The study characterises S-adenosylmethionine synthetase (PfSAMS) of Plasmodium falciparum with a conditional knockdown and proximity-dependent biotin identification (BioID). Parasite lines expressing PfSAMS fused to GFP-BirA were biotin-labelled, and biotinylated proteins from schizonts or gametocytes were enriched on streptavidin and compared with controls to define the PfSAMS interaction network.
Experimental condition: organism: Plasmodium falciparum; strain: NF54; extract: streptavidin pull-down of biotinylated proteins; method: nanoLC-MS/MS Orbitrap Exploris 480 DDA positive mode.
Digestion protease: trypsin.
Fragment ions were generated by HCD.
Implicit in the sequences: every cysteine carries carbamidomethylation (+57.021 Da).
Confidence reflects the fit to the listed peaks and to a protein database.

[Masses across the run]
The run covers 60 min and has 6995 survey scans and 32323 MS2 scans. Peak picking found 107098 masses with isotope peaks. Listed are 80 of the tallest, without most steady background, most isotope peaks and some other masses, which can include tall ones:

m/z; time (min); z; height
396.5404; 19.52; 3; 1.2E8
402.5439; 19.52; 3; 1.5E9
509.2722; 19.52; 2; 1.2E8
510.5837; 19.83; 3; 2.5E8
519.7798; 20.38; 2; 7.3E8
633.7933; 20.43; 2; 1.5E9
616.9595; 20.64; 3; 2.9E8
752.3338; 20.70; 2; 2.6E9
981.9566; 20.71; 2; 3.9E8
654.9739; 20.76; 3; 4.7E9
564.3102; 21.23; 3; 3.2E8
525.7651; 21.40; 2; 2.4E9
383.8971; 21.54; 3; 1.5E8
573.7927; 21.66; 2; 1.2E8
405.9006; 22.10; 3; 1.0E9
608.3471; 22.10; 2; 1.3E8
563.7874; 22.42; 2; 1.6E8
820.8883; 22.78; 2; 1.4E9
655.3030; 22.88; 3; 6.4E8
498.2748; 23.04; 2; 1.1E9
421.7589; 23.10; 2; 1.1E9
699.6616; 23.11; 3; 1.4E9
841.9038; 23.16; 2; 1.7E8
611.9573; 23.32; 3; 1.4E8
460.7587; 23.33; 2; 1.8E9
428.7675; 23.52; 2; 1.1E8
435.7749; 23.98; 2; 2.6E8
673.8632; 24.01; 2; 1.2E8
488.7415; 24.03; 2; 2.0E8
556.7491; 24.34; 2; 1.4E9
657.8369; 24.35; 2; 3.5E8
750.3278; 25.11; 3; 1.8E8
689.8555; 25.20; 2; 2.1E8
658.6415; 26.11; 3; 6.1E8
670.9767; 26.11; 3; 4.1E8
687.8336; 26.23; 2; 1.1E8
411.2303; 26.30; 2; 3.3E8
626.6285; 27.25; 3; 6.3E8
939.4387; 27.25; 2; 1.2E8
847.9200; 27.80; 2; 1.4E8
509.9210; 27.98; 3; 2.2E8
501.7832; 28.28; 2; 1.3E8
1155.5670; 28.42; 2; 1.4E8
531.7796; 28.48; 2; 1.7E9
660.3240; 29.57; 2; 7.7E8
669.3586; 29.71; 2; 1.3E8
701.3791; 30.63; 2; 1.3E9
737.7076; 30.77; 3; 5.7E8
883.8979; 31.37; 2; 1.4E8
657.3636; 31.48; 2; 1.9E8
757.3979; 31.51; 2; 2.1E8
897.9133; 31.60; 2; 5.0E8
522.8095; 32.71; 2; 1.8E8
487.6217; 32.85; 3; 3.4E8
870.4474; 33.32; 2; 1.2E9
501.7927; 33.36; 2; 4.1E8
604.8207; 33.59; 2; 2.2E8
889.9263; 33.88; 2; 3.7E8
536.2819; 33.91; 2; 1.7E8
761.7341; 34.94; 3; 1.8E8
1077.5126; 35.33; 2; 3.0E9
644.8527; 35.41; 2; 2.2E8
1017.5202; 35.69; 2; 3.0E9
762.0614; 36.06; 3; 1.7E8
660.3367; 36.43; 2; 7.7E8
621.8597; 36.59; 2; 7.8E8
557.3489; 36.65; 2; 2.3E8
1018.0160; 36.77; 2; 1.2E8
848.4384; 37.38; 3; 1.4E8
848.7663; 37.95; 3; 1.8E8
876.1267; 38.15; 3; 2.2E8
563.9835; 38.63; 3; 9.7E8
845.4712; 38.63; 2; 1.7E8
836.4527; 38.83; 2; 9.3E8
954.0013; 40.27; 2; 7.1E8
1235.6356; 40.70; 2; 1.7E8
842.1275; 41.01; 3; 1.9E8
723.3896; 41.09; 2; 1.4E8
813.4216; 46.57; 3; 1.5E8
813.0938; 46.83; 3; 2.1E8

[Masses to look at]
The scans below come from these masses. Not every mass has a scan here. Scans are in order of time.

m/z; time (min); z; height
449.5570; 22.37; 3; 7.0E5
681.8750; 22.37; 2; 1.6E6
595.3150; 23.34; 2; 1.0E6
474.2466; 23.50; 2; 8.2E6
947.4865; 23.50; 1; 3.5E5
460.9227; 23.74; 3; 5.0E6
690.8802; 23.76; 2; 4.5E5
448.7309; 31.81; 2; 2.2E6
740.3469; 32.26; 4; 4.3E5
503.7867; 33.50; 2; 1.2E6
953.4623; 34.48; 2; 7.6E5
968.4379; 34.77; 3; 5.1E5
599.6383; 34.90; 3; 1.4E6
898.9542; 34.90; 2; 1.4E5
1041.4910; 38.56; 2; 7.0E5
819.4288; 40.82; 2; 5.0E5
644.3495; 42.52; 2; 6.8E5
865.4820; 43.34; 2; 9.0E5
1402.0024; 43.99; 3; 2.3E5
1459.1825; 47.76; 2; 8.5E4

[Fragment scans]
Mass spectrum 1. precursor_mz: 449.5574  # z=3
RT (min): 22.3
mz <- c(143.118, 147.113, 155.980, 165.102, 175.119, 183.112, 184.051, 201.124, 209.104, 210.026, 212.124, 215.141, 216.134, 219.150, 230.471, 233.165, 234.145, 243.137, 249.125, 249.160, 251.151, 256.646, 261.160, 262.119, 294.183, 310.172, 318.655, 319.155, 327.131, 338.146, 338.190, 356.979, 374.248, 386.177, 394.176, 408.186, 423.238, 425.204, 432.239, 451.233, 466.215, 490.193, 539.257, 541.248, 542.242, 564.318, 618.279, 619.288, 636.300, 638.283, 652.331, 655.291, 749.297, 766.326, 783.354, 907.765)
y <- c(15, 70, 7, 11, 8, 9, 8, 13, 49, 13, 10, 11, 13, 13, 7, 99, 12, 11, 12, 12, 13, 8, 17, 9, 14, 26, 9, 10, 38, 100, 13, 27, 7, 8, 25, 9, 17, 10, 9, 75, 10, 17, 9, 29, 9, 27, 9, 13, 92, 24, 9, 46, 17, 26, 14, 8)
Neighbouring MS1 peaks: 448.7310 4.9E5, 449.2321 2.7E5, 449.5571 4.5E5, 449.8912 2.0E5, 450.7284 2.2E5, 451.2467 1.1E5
Annotation: 338.146 [b(3)] | 451.233 [b(4)] | 147.113 [y(1)] | 209.104 [b(2)] | 655.291 [y(5)] | 541.248 [y(4)] | 564.318 [b(5)] | 766.326 [y(6)-NH3] | 394.176 [y(3)] | 423.238 [a(4)] | 783.354 [y(6)] | 216.134 [y(2)-H2O] | 234.145 [y(2)] | 243.137 [EI internal] | 215.141 [EI-CO internal] | 262.119 [y(4)-H2O 2+]
Interpretation: AHEILQNFCSK
Assignment confidence: 0.99

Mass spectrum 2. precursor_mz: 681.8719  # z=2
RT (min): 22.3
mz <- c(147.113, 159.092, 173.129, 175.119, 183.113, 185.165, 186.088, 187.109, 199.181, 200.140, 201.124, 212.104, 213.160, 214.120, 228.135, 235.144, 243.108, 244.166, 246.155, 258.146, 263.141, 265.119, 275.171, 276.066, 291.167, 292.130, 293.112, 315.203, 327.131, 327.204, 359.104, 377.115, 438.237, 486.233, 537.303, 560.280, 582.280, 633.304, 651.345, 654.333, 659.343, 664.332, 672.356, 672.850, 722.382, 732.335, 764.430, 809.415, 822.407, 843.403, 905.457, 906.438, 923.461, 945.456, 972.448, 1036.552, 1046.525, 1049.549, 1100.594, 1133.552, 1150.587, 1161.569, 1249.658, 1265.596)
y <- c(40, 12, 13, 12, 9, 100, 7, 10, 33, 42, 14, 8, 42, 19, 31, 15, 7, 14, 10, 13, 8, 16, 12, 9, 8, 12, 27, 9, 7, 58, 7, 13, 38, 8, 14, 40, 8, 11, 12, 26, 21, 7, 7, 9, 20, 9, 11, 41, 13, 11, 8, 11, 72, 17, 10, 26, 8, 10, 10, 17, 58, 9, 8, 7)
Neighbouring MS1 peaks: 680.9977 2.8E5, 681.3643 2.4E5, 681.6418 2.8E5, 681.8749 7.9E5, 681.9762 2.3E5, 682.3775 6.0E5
Annotation: 185.165 [a(2)] | 923.461 [y(8)] | 327.204 [b(3)] | 1150.587 [y(10)] | 213.160 [b(2)] | 200.140 [NL-CO internal] | 809.415 [y(7)] | 147.113 [y(1)] | 438.237 [y(3)] | 228.135 [NL internal] | 1036.552 [y(9)] | 722.382 [y(6)] | 214.120 [VN internal] | 1133.552 [y(10)-NH3] | 235.144 [VY-CO internal] | 537.303 [y(4)] | 258.146 [y(2)-NH3] | 292.130 [YQ internal] | 275.171 [y(2)] | 906.438 [y(8)-NH3] | 263.141 [VY internal] | 1249.658 [y(11)] | 905.457 [y(8)-H2O] | 186.088 [GQ internal]
Interpretation: IVNLNSGQVYQK
Assignment confidence: 0.99

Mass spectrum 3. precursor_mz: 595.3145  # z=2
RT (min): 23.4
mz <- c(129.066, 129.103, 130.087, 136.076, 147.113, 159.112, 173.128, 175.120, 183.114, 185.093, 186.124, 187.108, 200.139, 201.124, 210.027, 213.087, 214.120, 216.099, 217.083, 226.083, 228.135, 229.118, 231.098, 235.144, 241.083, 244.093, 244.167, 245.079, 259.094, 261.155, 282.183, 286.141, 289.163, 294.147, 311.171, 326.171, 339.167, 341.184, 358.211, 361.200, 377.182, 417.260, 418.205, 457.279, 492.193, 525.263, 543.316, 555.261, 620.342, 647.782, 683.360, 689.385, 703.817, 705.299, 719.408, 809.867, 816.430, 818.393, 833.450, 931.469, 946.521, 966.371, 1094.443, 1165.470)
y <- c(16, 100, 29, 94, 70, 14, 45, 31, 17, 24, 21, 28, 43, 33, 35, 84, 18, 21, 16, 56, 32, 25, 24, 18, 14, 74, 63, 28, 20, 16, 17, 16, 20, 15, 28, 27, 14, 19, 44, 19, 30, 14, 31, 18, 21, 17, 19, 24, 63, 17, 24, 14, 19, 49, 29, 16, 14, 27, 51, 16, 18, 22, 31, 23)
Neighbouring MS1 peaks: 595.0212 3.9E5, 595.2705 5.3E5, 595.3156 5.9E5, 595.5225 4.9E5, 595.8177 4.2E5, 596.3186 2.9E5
Annotation: 129.103 [y(1)-H2O] | 136.076 [immonium Y] | 244.093 [b(2)] | 147.113 [y(1)] | 620.342 [y(5)] | 244.167 [y(2)] | 226.083 [b(2)-H2O] | 833.450 [y(7)] | 358.211 [y(3)] | 377.182 [NVY internal] | 719.408 [y(6)] | 130.087 [y(1)-NH3] | 311.171 [VNP internal] | 216.099 [a(2)] | 341.184 [y(3)-NH3] | 457.279 [y(4)] | 946.521 [y(8)] | 339.167 [b(3)-H2O] | 816.430 [y(7)-NH3]
Interpretation: ENINVYVNPK
Assignment confidence: 0.99

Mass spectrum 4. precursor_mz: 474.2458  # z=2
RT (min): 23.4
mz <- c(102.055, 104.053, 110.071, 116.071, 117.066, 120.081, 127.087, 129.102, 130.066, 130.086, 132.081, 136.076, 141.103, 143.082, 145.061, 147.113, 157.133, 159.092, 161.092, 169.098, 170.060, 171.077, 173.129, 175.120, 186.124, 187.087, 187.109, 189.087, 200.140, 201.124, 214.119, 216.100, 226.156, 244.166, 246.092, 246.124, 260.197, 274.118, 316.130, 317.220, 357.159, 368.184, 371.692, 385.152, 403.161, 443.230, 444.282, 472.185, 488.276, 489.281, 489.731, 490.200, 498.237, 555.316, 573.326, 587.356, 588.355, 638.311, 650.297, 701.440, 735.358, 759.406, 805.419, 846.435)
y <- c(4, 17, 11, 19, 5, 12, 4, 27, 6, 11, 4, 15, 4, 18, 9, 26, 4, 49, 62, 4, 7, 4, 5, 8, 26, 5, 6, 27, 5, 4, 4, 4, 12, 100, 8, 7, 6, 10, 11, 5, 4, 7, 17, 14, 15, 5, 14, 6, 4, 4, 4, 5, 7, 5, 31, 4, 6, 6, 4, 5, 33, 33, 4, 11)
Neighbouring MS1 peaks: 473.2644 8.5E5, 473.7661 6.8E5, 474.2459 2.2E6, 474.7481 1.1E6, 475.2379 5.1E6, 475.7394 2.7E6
Annotation: 244.166 [y(2)] | 161.092 [a(2)] | 159.092 [immonium W] | 759.406 [y(6)] | 573.326 [y(5)] | 129.102 [y(1)-H2O] | 189.087 [b(2)] | 147.113 [y(1)] | 371.692 [y(6)-NH3 2+] | 403.161 [SWE internal] | 444.282 [y(4)] | 385.152 [SWE-H2O internal] | 226.156 [y(2)-H2O] | 316.130 [WE internal] | 846.435 [y(7)] | 130.086 [y(1)-NH3] | 274.118 [SW internal] | 246.124 [SW-CO internal] | 555.316 [y(5)-H2O] | 173.129 [SI-CO internal] | 357.159 [b(3)-H2O] | 171.077 [b(2)-H2O] | 102.055 [immonium E] | 201.124 [SI internal]
Interpretation: TSWESIPK
Assignment confidence: 0.99

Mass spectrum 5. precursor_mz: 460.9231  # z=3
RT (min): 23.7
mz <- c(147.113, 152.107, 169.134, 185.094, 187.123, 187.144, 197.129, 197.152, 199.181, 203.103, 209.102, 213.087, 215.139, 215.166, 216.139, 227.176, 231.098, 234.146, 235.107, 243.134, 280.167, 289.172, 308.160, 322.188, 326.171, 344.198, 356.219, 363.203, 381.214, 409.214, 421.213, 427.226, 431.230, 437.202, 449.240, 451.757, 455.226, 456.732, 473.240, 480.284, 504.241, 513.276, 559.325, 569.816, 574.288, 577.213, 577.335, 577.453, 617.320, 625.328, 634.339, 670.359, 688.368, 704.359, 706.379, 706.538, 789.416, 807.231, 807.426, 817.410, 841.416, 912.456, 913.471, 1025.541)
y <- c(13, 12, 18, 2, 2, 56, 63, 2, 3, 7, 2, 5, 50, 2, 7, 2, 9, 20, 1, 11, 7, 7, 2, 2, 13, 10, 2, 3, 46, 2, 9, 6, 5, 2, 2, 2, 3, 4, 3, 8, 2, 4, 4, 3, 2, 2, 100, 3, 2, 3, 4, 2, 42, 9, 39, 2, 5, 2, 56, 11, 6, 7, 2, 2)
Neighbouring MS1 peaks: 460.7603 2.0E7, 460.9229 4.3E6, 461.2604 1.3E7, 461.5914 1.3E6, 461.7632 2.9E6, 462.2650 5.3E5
Annotation: 215.139 [a(2)] | 147.113 [y(1)] | 243.134 [b(2)] | 704.359 [y(6)] | 421.213 [y(7) 2+] | 912.456 [y(8)] | 841.416 [y(7)] | 456.732 [y(8) 2+] | 513.276 [y(9) 2+] | 634.339 [y(11) 2+] | 625.328 [y(11)-H2O 2+] | 569.816 [y(10) 2+] | 617.320 [y(5)] | 356.219 [b(3)] | 504.241 [y(4)] | 1025.541 [y(9)]
Interpretation: IEILAHSINNEK
Assignment confidence: 0.99
Further peaks fit a co-eluting peptide: LTEPVFSK, charge 2, m/z 460.76; its peaks: 234.146 [y(2)] | 381.214 [y(3)] | 480.284 [y(4)] | 577.335 [y(5)] | 706.379 [y(6)] | 807.426 [y(7)]

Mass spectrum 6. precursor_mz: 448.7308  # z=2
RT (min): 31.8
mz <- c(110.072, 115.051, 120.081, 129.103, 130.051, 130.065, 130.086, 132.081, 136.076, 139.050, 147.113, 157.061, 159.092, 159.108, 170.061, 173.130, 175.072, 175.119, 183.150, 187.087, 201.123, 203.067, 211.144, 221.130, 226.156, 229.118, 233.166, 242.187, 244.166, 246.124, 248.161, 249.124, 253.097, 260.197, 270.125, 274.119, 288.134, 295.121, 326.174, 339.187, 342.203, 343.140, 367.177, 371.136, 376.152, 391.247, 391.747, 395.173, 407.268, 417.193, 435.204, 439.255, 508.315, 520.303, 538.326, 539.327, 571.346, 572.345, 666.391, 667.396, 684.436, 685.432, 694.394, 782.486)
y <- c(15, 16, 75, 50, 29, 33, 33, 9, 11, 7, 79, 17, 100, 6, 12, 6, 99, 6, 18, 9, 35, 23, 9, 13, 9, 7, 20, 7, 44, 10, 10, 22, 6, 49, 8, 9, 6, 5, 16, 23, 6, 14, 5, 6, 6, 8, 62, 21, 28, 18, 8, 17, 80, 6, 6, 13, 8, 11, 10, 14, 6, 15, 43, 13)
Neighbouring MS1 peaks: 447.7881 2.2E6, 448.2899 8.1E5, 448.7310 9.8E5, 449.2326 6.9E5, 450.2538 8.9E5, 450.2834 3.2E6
Annotation: 159.092 [immonium W] | 175.072 [a(2)] | 508.315 [y(4)] | 147.113 [y(1)] | 120.081 [immonium F] | 129.103 [y(1)-H2O] | 260.197 [y(2)] | 694.394 [y(5)] | 130.086 [y(1)-NH3] | 407.268 [y(3)] | 203.067 [b(2)] | 339.187 [y(5)-NH3 2+] | 249.124 [TF internal] | 417.193 [WTF-H2O internal] | 221.130 [TF-CO internal] | 246.124 [SW-CO internal] | 274.119 [SW internal] | 270.125 [WT-H2O internal] | 435.204 [WTF internal] | 242.187 [y(2)-H2O] | 371.136 [b(3)-H2O] | 288.134 [WT internal]
Interpretation: DSWTFLK
Assignment confidence: 0.98

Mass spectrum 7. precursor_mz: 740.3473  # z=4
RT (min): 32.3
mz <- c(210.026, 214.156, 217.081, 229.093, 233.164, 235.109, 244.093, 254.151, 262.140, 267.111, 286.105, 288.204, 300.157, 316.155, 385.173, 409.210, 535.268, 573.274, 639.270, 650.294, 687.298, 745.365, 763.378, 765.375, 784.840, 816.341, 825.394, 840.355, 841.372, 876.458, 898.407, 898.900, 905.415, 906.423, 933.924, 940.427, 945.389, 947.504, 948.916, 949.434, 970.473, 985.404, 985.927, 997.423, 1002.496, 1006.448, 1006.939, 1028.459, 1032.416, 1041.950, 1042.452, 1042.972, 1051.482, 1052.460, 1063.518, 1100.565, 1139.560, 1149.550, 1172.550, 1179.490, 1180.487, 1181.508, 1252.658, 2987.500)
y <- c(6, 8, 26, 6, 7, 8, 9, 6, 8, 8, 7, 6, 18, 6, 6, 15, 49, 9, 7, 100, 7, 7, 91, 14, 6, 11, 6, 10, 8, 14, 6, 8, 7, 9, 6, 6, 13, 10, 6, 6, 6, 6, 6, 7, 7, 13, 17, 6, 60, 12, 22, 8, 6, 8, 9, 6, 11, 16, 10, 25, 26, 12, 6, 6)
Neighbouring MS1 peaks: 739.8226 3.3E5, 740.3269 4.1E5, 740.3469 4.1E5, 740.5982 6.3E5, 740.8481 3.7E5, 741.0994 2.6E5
Annotation: 650.294 [y(5)] | 763.378 [y(6)] | 535.268 [y(4)] | 217.081 [b(2)] | 1042.452 [b(19) 2+ iso1] | 300.157 [DAI internal] | 1149.550 [y(10)] | 876.458 [y(7)] | 1006.448 [b(18) 2+] | 1041.950 [b(19) 2+] | 947.504 [y(8)] | 840.355 [b(8)] | 244.093 [NE internal] | 905.415 [b(16) 2+] | 1002.496 [y(17)-H2O 2+] | 286.105 [b(3)-H2O] | 745.365 [y(6)-H2O] | 997.423 [b(18)-H2O 2+] | 1051.482 [y(18)-NH3 2+] | 288.204 [y(2)] | 784.840 [b(14) 2+] | 385.173 [b(4)-H2O] | 948.916 [b(17) 2+] | 940.427 [b(17)-NH3 2+]
Interpretation: SESVNEGHPDKICDQISDAILDSCLR
Assignment confidence: 0.90

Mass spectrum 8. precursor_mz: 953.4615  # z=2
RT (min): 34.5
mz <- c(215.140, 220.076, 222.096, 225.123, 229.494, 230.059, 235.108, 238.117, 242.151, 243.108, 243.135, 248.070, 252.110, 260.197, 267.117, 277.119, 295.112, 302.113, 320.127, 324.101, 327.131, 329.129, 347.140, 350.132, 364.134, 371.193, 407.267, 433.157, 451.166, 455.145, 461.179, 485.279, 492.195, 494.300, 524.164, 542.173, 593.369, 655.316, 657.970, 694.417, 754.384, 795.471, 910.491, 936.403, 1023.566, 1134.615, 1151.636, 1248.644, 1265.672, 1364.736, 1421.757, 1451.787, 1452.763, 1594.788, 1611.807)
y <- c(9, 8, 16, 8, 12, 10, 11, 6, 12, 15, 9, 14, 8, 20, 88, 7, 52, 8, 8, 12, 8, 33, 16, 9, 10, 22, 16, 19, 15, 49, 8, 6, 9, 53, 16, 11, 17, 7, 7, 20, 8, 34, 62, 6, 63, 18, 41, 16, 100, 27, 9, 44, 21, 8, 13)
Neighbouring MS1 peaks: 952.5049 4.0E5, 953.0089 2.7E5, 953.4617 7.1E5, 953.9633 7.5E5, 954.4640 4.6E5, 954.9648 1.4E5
Annotation: 1265.672 [y(11)] | 267.117 [a(2)] | 1023.566 [y(9)] | 910.491 [y(8)] | 494.300 [y(4)] | 295.112 [b(2)] | 455.145 [b(3)] | 1451.787 [y(13)] | 1151.636 [y(10)] | 795.471 [y(7)] | 329.129 [CSV-H2O internal] | 1364.736 [y(12)] | 260.197 [y(2)] | 694.417 [y(6)] | 1134.615 [y(10)-NH3] | 593.369 [y(5)] | 347.140 [CSV internal] | 407.267 [y(3)] | 524.164 [b(4)-H2O] | 1248.644 [y(11)-NH3] | 243.108 [NQ internal] | 248.070 [CS internal] | 1611.807 [y(14)] | 242.151 [QL internal] | 324.101 [YC internal] | 235.108 [SF internal] | 542.173 [b(4)] | 230.059 [CS-H2O internal] | 1594.788 [y(14)-NH3] | 220.076 [CS-CO internal]
Interpretation: MYCSVNQLDTTVSFIK
Assignment confidence: 0.99

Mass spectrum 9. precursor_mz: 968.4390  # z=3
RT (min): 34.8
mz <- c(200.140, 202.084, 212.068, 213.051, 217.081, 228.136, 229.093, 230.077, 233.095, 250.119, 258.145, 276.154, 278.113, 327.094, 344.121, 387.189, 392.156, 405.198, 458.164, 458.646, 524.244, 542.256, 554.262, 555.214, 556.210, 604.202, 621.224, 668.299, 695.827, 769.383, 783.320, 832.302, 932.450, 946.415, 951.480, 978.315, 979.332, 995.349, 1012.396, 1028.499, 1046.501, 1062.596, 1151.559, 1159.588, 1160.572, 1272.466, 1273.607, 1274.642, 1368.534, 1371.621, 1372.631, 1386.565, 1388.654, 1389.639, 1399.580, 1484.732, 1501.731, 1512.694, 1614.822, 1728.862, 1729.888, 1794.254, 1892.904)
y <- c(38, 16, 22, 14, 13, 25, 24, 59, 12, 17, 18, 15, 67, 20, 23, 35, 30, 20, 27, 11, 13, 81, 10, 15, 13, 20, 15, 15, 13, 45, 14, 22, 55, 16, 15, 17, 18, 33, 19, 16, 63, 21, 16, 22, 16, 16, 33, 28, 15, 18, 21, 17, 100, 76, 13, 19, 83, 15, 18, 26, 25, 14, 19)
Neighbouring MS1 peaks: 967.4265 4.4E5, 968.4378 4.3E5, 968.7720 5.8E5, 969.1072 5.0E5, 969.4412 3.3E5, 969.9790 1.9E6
Annotation: 1388.654 [y(11)] | 1501.731 [y(12)] | 542.256 [y(4)] | 278.113 [NY internal] | 1046.501 [y(8)] | 230.077 [b(2)] | 932.450 [y(7)] | 769.383 [y(6)] | 200.140 [NI-CO internal] | 387.189 [y(3)-H2O] | 995.349 [b(8)-NH3] | 1273.607 [y(10)] | 392.156 [NNY internal] | 458.164 [b(4)] | 1728.862 [y(14)] | 228.136 [NI internal] | 229.093 [NN internal] | 344.121 [b(3)] | 212.068 [b(2)-H2O] | 1159.588 [y(9)] | 832.302 [b(7)-NH3] | 1372.631 [y(11)-NH3 iso1] | 327.094 [b(3)-NH3] | 405.198 [y(3)] | 604.202 [b(5)-NH3] | 258.145 [y(2)-H2O] | 1371.621 [y(11)-NH3] | 1614.822 [y(13)] | 250.119 [NY-CO internal] | 1272.466 [b(10)-NH3] | 202.084 [a(2)] | 1028.499 [y(8)-H2O] | 276.154 [y(2)] | 621.224 [b(5)] | 213.051 [b(2)-NH3] | 524.244 [y(4)-H2O] | 554.262 [YYNI internal]
Interpretation: NDNNYNNYYNIIDNLNYNIHEEK
Assignment confidence: 0.99

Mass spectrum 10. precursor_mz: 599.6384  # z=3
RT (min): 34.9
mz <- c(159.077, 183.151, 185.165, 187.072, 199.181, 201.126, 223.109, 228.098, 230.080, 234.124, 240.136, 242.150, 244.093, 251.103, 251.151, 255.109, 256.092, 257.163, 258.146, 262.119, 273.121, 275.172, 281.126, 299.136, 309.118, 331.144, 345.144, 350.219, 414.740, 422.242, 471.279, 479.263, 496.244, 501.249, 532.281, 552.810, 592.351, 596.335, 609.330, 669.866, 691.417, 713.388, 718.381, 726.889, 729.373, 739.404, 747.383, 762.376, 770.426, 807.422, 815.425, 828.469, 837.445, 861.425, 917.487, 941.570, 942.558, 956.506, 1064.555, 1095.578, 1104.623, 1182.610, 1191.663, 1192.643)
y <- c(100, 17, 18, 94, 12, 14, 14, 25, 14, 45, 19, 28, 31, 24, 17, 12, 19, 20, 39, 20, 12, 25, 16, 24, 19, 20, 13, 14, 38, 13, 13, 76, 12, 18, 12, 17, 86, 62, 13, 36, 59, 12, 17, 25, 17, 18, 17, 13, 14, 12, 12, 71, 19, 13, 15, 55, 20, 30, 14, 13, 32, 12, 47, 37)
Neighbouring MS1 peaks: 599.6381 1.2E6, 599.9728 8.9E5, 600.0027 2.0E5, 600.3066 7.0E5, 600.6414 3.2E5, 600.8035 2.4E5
Annotation: 159.077 [a(2)] | 187.072 [b(2)] | 592.351 [y(5)] | 479.263 [y(4)] | 828.469 [y(7)] | 596.335 [y(10) 2+] | 691.417 [y(6)] | 941.570 [y(8)] | 1191.663 [y(10)] | 234.124 [NF-CO internal] | 258.146 [y(2)-NH3] | 414.740 [y(7) 2+] | 669.866 [y(11) 2+] | 1104.623 [y(9)] | 244.093 [b(3)] | 726.889 [y(12) 2+] | 275.172 [y(2)] | 251.103 [SY internal] | 262.119 [NF internal] | 257.163 [y(2)-H2O] | 240.136 [y(4) 2+] | 501.249 [SYLH internal] | 251.151 [LH internal] | 718.381 [y(12)-NH3 2+] | 552.810 [y(9) 2+] | 350.219 [LHV internal] | 223.109 [SY-CO internal] | 471.279 [y(8) 2+] | 422.242 [y(3)] | 345.144 [b(4)] | 273.121 [GTN internal] | 255.109 [GTN-H2O internal]
Interpretation: ADGTNFSYLHVLGFQK
Assignment confidence: 0.99

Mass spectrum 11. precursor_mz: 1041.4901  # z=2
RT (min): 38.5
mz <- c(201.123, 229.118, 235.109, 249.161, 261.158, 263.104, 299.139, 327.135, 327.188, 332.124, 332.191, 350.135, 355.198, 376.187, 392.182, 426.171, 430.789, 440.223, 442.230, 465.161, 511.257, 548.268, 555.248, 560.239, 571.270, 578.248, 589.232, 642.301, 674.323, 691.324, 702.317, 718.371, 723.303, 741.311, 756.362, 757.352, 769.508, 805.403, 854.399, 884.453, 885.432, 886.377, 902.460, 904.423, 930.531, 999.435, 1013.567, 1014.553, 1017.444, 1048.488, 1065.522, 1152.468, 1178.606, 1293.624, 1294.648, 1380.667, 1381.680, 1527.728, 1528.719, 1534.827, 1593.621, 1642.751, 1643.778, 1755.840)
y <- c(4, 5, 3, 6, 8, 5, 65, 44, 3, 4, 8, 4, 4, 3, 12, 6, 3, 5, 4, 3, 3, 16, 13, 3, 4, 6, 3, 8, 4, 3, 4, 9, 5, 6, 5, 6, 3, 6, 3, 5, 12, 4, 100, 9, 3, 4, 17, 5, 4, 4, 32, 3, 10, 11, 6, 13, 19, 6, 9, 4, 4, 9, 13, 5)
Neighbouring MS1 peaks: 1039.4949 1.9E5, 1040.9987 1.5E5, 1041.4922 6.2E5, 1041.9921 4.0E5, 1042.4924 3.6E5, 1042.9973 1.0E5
Annotation: 902.460 [y(9)] | 299.139 [a(2)] | 327.135 [b(2)] | 1065.522 [y(10)] | 1381.680 [y(13) iso1] | 548.268 [y(5)] | 555.248 [b(4)] | 1380.667 [y(13)] | 392.182 [YID internal] | 885.432 [y(9)-NH3] | 1293.624 [y(12)] | 1178.606 [y(11)] | 1528.719 [y(14) iso1] | 1642.751 [y(15)] | 718.371 [y(7)] | 332.191 [y(3)] | 261.158 [y(2)] | 805.403 [y(8)] | 1527.728 [y(14)] | 440.223 [b(3)] | 1755.840 [y(16)] | 884.453 [y(9)-H2O] | 263.104 [DF internal] | 229.118 [ID internal] | 702.317 [b(5)] | 355.198 [PSGL internal] | 674.323 [a(5)] | 1048.488 [y(10)-NH3] | 201.123 [LS internal] | 571.270 [PSGLSE internal] | 1017.444 [b(8)] | 332.124 [DFS-H2O internal] | 442.230 [PSGLS internal] | 886.377 [b(7)-H2O] | 350.135 [DFS internal] | 999.435 [b(8)-H2O] | 235.109 [FS internal] | 465.161 [DFSD internal] | 376.187 [IDF internal]
Interpretation: YYIDFSDLYPSGLSEANK
Assignment confidence: 0.99

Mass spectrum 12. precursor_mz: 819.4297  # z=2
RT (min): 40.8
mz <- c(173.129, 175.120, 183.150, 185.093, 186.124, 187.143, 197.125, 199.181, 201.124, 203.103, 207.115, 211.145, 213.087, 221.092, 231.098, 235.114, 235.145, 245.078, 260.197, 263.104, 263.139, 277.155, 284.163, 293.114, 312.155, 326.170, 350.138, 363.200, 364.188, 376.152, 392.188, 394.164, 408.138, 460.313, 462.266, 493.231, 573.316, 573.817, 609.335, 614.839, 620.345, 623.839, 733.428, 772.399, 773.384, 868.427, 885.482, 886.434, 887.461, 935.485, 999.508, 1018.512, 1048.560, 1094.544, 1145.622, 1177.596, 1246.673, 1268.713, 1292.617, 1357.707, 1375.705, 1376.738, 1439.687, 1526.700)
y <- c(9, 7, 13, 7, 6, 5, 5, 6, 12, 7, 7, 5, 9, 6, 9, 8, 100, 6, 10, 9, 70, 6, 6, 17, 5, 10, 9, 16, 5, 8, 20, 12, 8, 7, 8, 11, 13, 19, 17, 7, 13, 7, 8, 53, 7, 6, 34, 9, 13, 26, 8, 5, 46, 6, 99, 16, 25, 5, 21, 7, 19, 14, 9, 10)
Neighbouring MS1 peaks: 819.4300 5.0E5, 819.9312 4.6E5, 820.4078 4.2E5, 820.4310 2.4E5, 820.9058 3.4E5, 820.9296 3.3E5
Annotation: 235.145 [a(2)] | 1145.622 [y(10)] | 263.139 [b(2)] | 1048.560 [y(9)] | 935.485 [y(8)] | 1246.673 [y(11)] | 1375.705 [y(12)] | 293.114 [YE internal] | 573.316 [y(10) 2+] | 183.150 [PL-CO internal] | 620.345 [y(5)] | 394.164 [YET internal] | 493.231 [b(4)] | 326.170 [PLD internal] | 260.197 [y(2)] | 213.087 [ET-H2O internal] | 231.098 [ET internal] | 376.152 [YET-H2O internal] | 733.428 [y(6)] | 1357.707 [y(12)-H2O] | 623.839 [y(11) 2+] | 614.839 [y(11)-H2O 2+] | 460.313 [y(4)] | 203.103 [ET-CO internal] | 364.188 [a(3)] | 1018.512 [b(9)] | 211.145 [PL internal]
Interpretation: VYETPLDSLCSIIK
Assignment confidence: 0.99
Further peaks fit a co-eluting peptide: LSFDEYIYFVSTR, charge 2, m/z 820.41; its peaks: 175.120 [y(1)] | 201.124 [b(2)] | 363.200 [y(3)] | 462.266 [y(4)] | 609.335 [y(5)] | 772.399 [y(6)] | 885.482 [y(7)] | 1177.596 [y(9)] | 1292.617 [y(10)] | 1439.687 [y(11)]

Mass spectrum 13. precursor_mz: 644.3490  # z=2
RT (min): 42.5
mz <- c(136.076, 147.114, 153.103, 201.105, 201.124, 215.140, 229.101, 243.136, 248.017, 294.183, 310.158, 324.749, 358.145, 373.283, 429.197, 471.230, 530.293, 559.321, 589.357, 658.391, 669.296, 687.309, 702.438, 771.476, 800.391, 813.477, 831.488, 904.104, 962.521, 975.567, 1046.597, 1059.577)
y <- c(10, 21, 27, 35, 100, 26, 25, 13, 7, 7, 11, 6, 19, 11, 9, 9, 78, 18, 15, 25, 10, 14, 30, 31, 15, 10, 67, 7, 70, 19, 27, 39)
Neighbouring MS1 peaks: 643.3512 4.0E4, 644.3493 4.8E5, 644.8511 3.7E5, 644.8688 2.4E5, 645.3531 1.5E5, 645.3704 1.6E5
Annotation: 201.124 [a(2)] | 530.293 [y(9) 2+] | 962.521 [y(8)] | 831.488 [y(7)] | 1059.577 [y(9)] | 201.105 [PM-CO internal] | 702.438 [y(6)] | 215.140 [EL-CO internal] | 229.101 [PM internal] | 147.114 [y(1)] | 358.145 [PME internal] | 589.357 [y(5)] | 687.309 [PMELSE internal] | 243.136 [EL internal] | 373.283 [y(3)] | 813.477 [y(7)-H2O] | 471.230 [IPME internal]
Interpretation: DIPMELSELLK
Assignment confidence: 0.99

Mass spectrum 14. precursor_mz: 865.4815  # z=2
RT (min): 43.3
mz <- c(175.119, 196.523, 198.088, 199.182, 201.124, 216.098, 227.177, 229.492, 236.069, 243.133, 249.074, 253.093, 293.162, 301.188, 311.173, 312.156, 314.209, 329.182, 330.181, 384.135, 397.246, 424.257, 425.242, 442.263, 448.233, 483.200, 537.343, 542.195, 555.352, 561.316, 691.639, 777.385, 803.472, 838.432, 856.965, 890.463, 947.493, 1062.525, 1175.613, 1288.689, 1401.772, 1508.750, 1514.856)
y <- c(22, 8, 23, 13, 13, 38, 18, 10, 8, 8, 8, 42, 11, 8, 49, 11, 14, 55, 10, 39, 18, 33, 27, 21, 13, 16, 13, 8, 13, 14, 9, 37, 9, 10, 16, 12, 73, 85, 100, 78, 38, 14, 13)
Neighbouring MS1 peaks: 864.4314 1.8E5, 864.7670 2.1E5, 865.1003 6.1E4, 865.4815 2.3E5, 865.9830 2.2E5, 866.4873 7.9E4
Annotation: 1175.613 [y(10)] | 1062.525 [y(9)] | 1288.689 [y(11)] | 947.493 [y(8)] | 329.182 [b(3)] | 311.173 [b(3)-H2O] | 1401.772 [y(12)] | 216.098 [b(2)] | 777.385 [y(6)] | 424.257 [b(4)-H2O] | 425.242 [b(4)-NH3] | 198.088 [b(2)-H2O] | 175.119 [y(1)] | 442.263 [b(4)] | 227.177 [II internal] | 856.965 [precursor-NH3 2+] | 561.316 [y(4)] | 314.209 [SII internal] | 448.233 [y(3)] | 201.124 [SI internal] | 537.343 [b(5)-H2O] | 555.352 [b(5)] | 1514.856 [y(13)] | 199.182 [II-CO internal] | 890.463 [y(7)] | 312.156 [b(3)-NH3] | 301.188 [a(3)] | 243.133 [EI internal]
Interpretation: QSIILLDGISEISWR
Assignment confidence: 0.99

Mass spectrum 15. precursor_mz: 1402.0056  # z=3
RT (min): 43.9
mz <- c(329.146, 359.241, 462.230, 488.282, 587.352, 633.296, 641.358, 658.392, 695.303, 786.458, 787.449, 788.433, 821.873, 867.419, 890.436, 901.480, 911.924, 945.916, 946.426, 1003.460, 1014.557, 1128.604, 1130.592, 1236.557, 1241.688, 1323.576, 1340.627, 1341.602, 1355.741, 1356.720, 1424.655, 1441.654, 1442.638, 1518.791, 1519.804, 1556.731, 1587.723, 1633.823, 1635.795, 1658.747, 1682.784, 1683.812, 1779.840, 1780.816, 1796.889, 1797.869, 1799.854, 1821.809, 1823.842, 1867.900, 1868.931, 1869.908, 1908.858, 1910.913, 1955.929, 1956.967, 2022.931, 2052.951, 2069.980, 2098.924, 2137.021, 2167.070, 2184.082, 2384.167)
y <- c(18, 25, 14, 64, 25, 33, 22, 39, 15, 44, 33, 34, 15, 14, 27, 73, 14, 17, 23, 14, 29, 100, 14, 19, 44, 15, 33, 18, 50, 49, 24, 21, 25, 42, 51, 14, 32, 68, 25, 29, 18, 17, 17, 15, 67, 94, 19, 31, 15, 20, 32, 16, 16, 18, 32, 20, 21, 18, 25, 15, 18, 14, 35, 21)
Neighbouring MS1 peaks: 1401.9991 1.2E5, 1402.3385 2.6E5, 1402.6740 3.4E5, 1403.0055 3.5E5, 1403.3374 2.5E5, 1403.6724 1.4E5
Annotation: 1128.604 [y(10)] | 901.480 [y(8)] | 1633.823 [y(14)] | 1796.889 [y(15)] | 488.282 [y(4)] | 1519.804 [y(13) iso1] | 1355.741 [y(12)] | 786.458 [y(7)] | 1241.688 [y(11)] | 1518.791 [y(13)] | 658.392 [y(6)] | 788.433 [b(7)] | 1587.723 [b(15)] | 1821.809 [b(17)] | 1658.747 [b(16)] | 1014.557 [y(9)] | 890.436 [y(15)-NH3 2+] | 359.241 [y(3)] | 587.352 [y(5)] | 2069.980 [y(18)] | 1424.655 [b(14)] | 946.426 [b(18)-NH3 2+] | 641.358 [b(6)] | 1867.900 [y(16)] | 1236.557 [b(12)] | 2052.951 [y(18)-NH3] | 1779.840 [y(15)-NH3] | 945.916 [b(18)-H2O 2+] | 1908.858 [b(18)] | 1323.576 [b(13)] | 1556.731 [y(28) 2+]
Interpretation: KVEGNLFSCGSGSTYAYSILDSAYDYNLNLDQAVELAR
Assignment confidence: 0.99

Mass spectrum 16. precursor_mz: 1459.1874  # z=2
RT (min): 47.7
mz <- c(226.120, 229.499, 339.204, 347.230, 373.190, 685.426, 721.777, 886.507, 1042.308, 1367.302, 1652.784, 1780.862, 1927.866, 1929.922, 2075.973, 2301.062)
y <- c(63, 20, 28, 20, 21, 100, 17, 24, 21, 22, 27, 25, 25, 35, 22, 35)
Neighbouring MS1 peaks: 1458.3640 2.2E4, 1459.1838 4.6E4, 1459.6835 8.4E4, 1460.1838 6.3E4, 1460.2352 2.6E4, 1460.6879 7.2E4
Annotation: 685.426 [y(6)] | 339.204 [PQL internal] | 1652.784 [y(14)] | 1927.866 [y(16)] | 886.507 [y(8)] | 373.190 [PQF internal] | 347.230 [y(3)]
Interpretation: ELFNNPQFFQMMQNMMSNPQLISK
Assignment confidence: 0.60
Could also be: none of these (confidence 0.40)

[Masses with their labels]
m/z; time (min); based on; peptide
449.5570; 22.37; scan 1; AHEILQNFCSK
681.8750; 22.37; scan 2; IVNLNSGQVYQK
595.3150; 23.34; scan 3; ENINVYVNPK
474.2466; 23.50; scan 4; TSWESIPK
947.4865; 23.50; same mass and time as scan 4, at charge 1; TSWESIPK
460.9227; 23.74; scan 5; IEILAHSINNEK
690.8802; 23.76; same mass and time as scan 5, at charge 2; IEILAHSINNEK
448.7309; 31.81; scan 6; DSWTFLK
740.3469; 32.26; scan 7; SESVNEGHPDKICDQISDAILDSCLR
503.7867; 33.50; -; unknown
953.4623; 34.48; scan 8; MYCSVNQLDTTVSFIK
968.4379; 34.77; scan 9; NDNNYNNYYNIIDNLNYNIHEEK
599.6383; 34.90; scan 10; ADGTNFSYLHVLGFQK
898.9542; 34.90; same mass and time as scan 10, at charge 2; ADGTNFSYLHVLGFQK
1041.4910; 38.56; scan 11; YYIDFSDLYPSGLSEANK
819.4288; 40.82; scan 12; VYETPLDSLCSIIK
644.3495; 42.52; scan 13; DIPMELSELLK
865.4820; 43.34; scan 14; QSIILLDGISEISWR
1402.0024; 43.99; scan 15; KVEGNLFSCGSGSTYAYSILDSAYDYNLNLDQAVELAR
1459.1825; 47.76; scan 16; ELFNNPQFFQMMQNMMSNPQLISK (uncertain)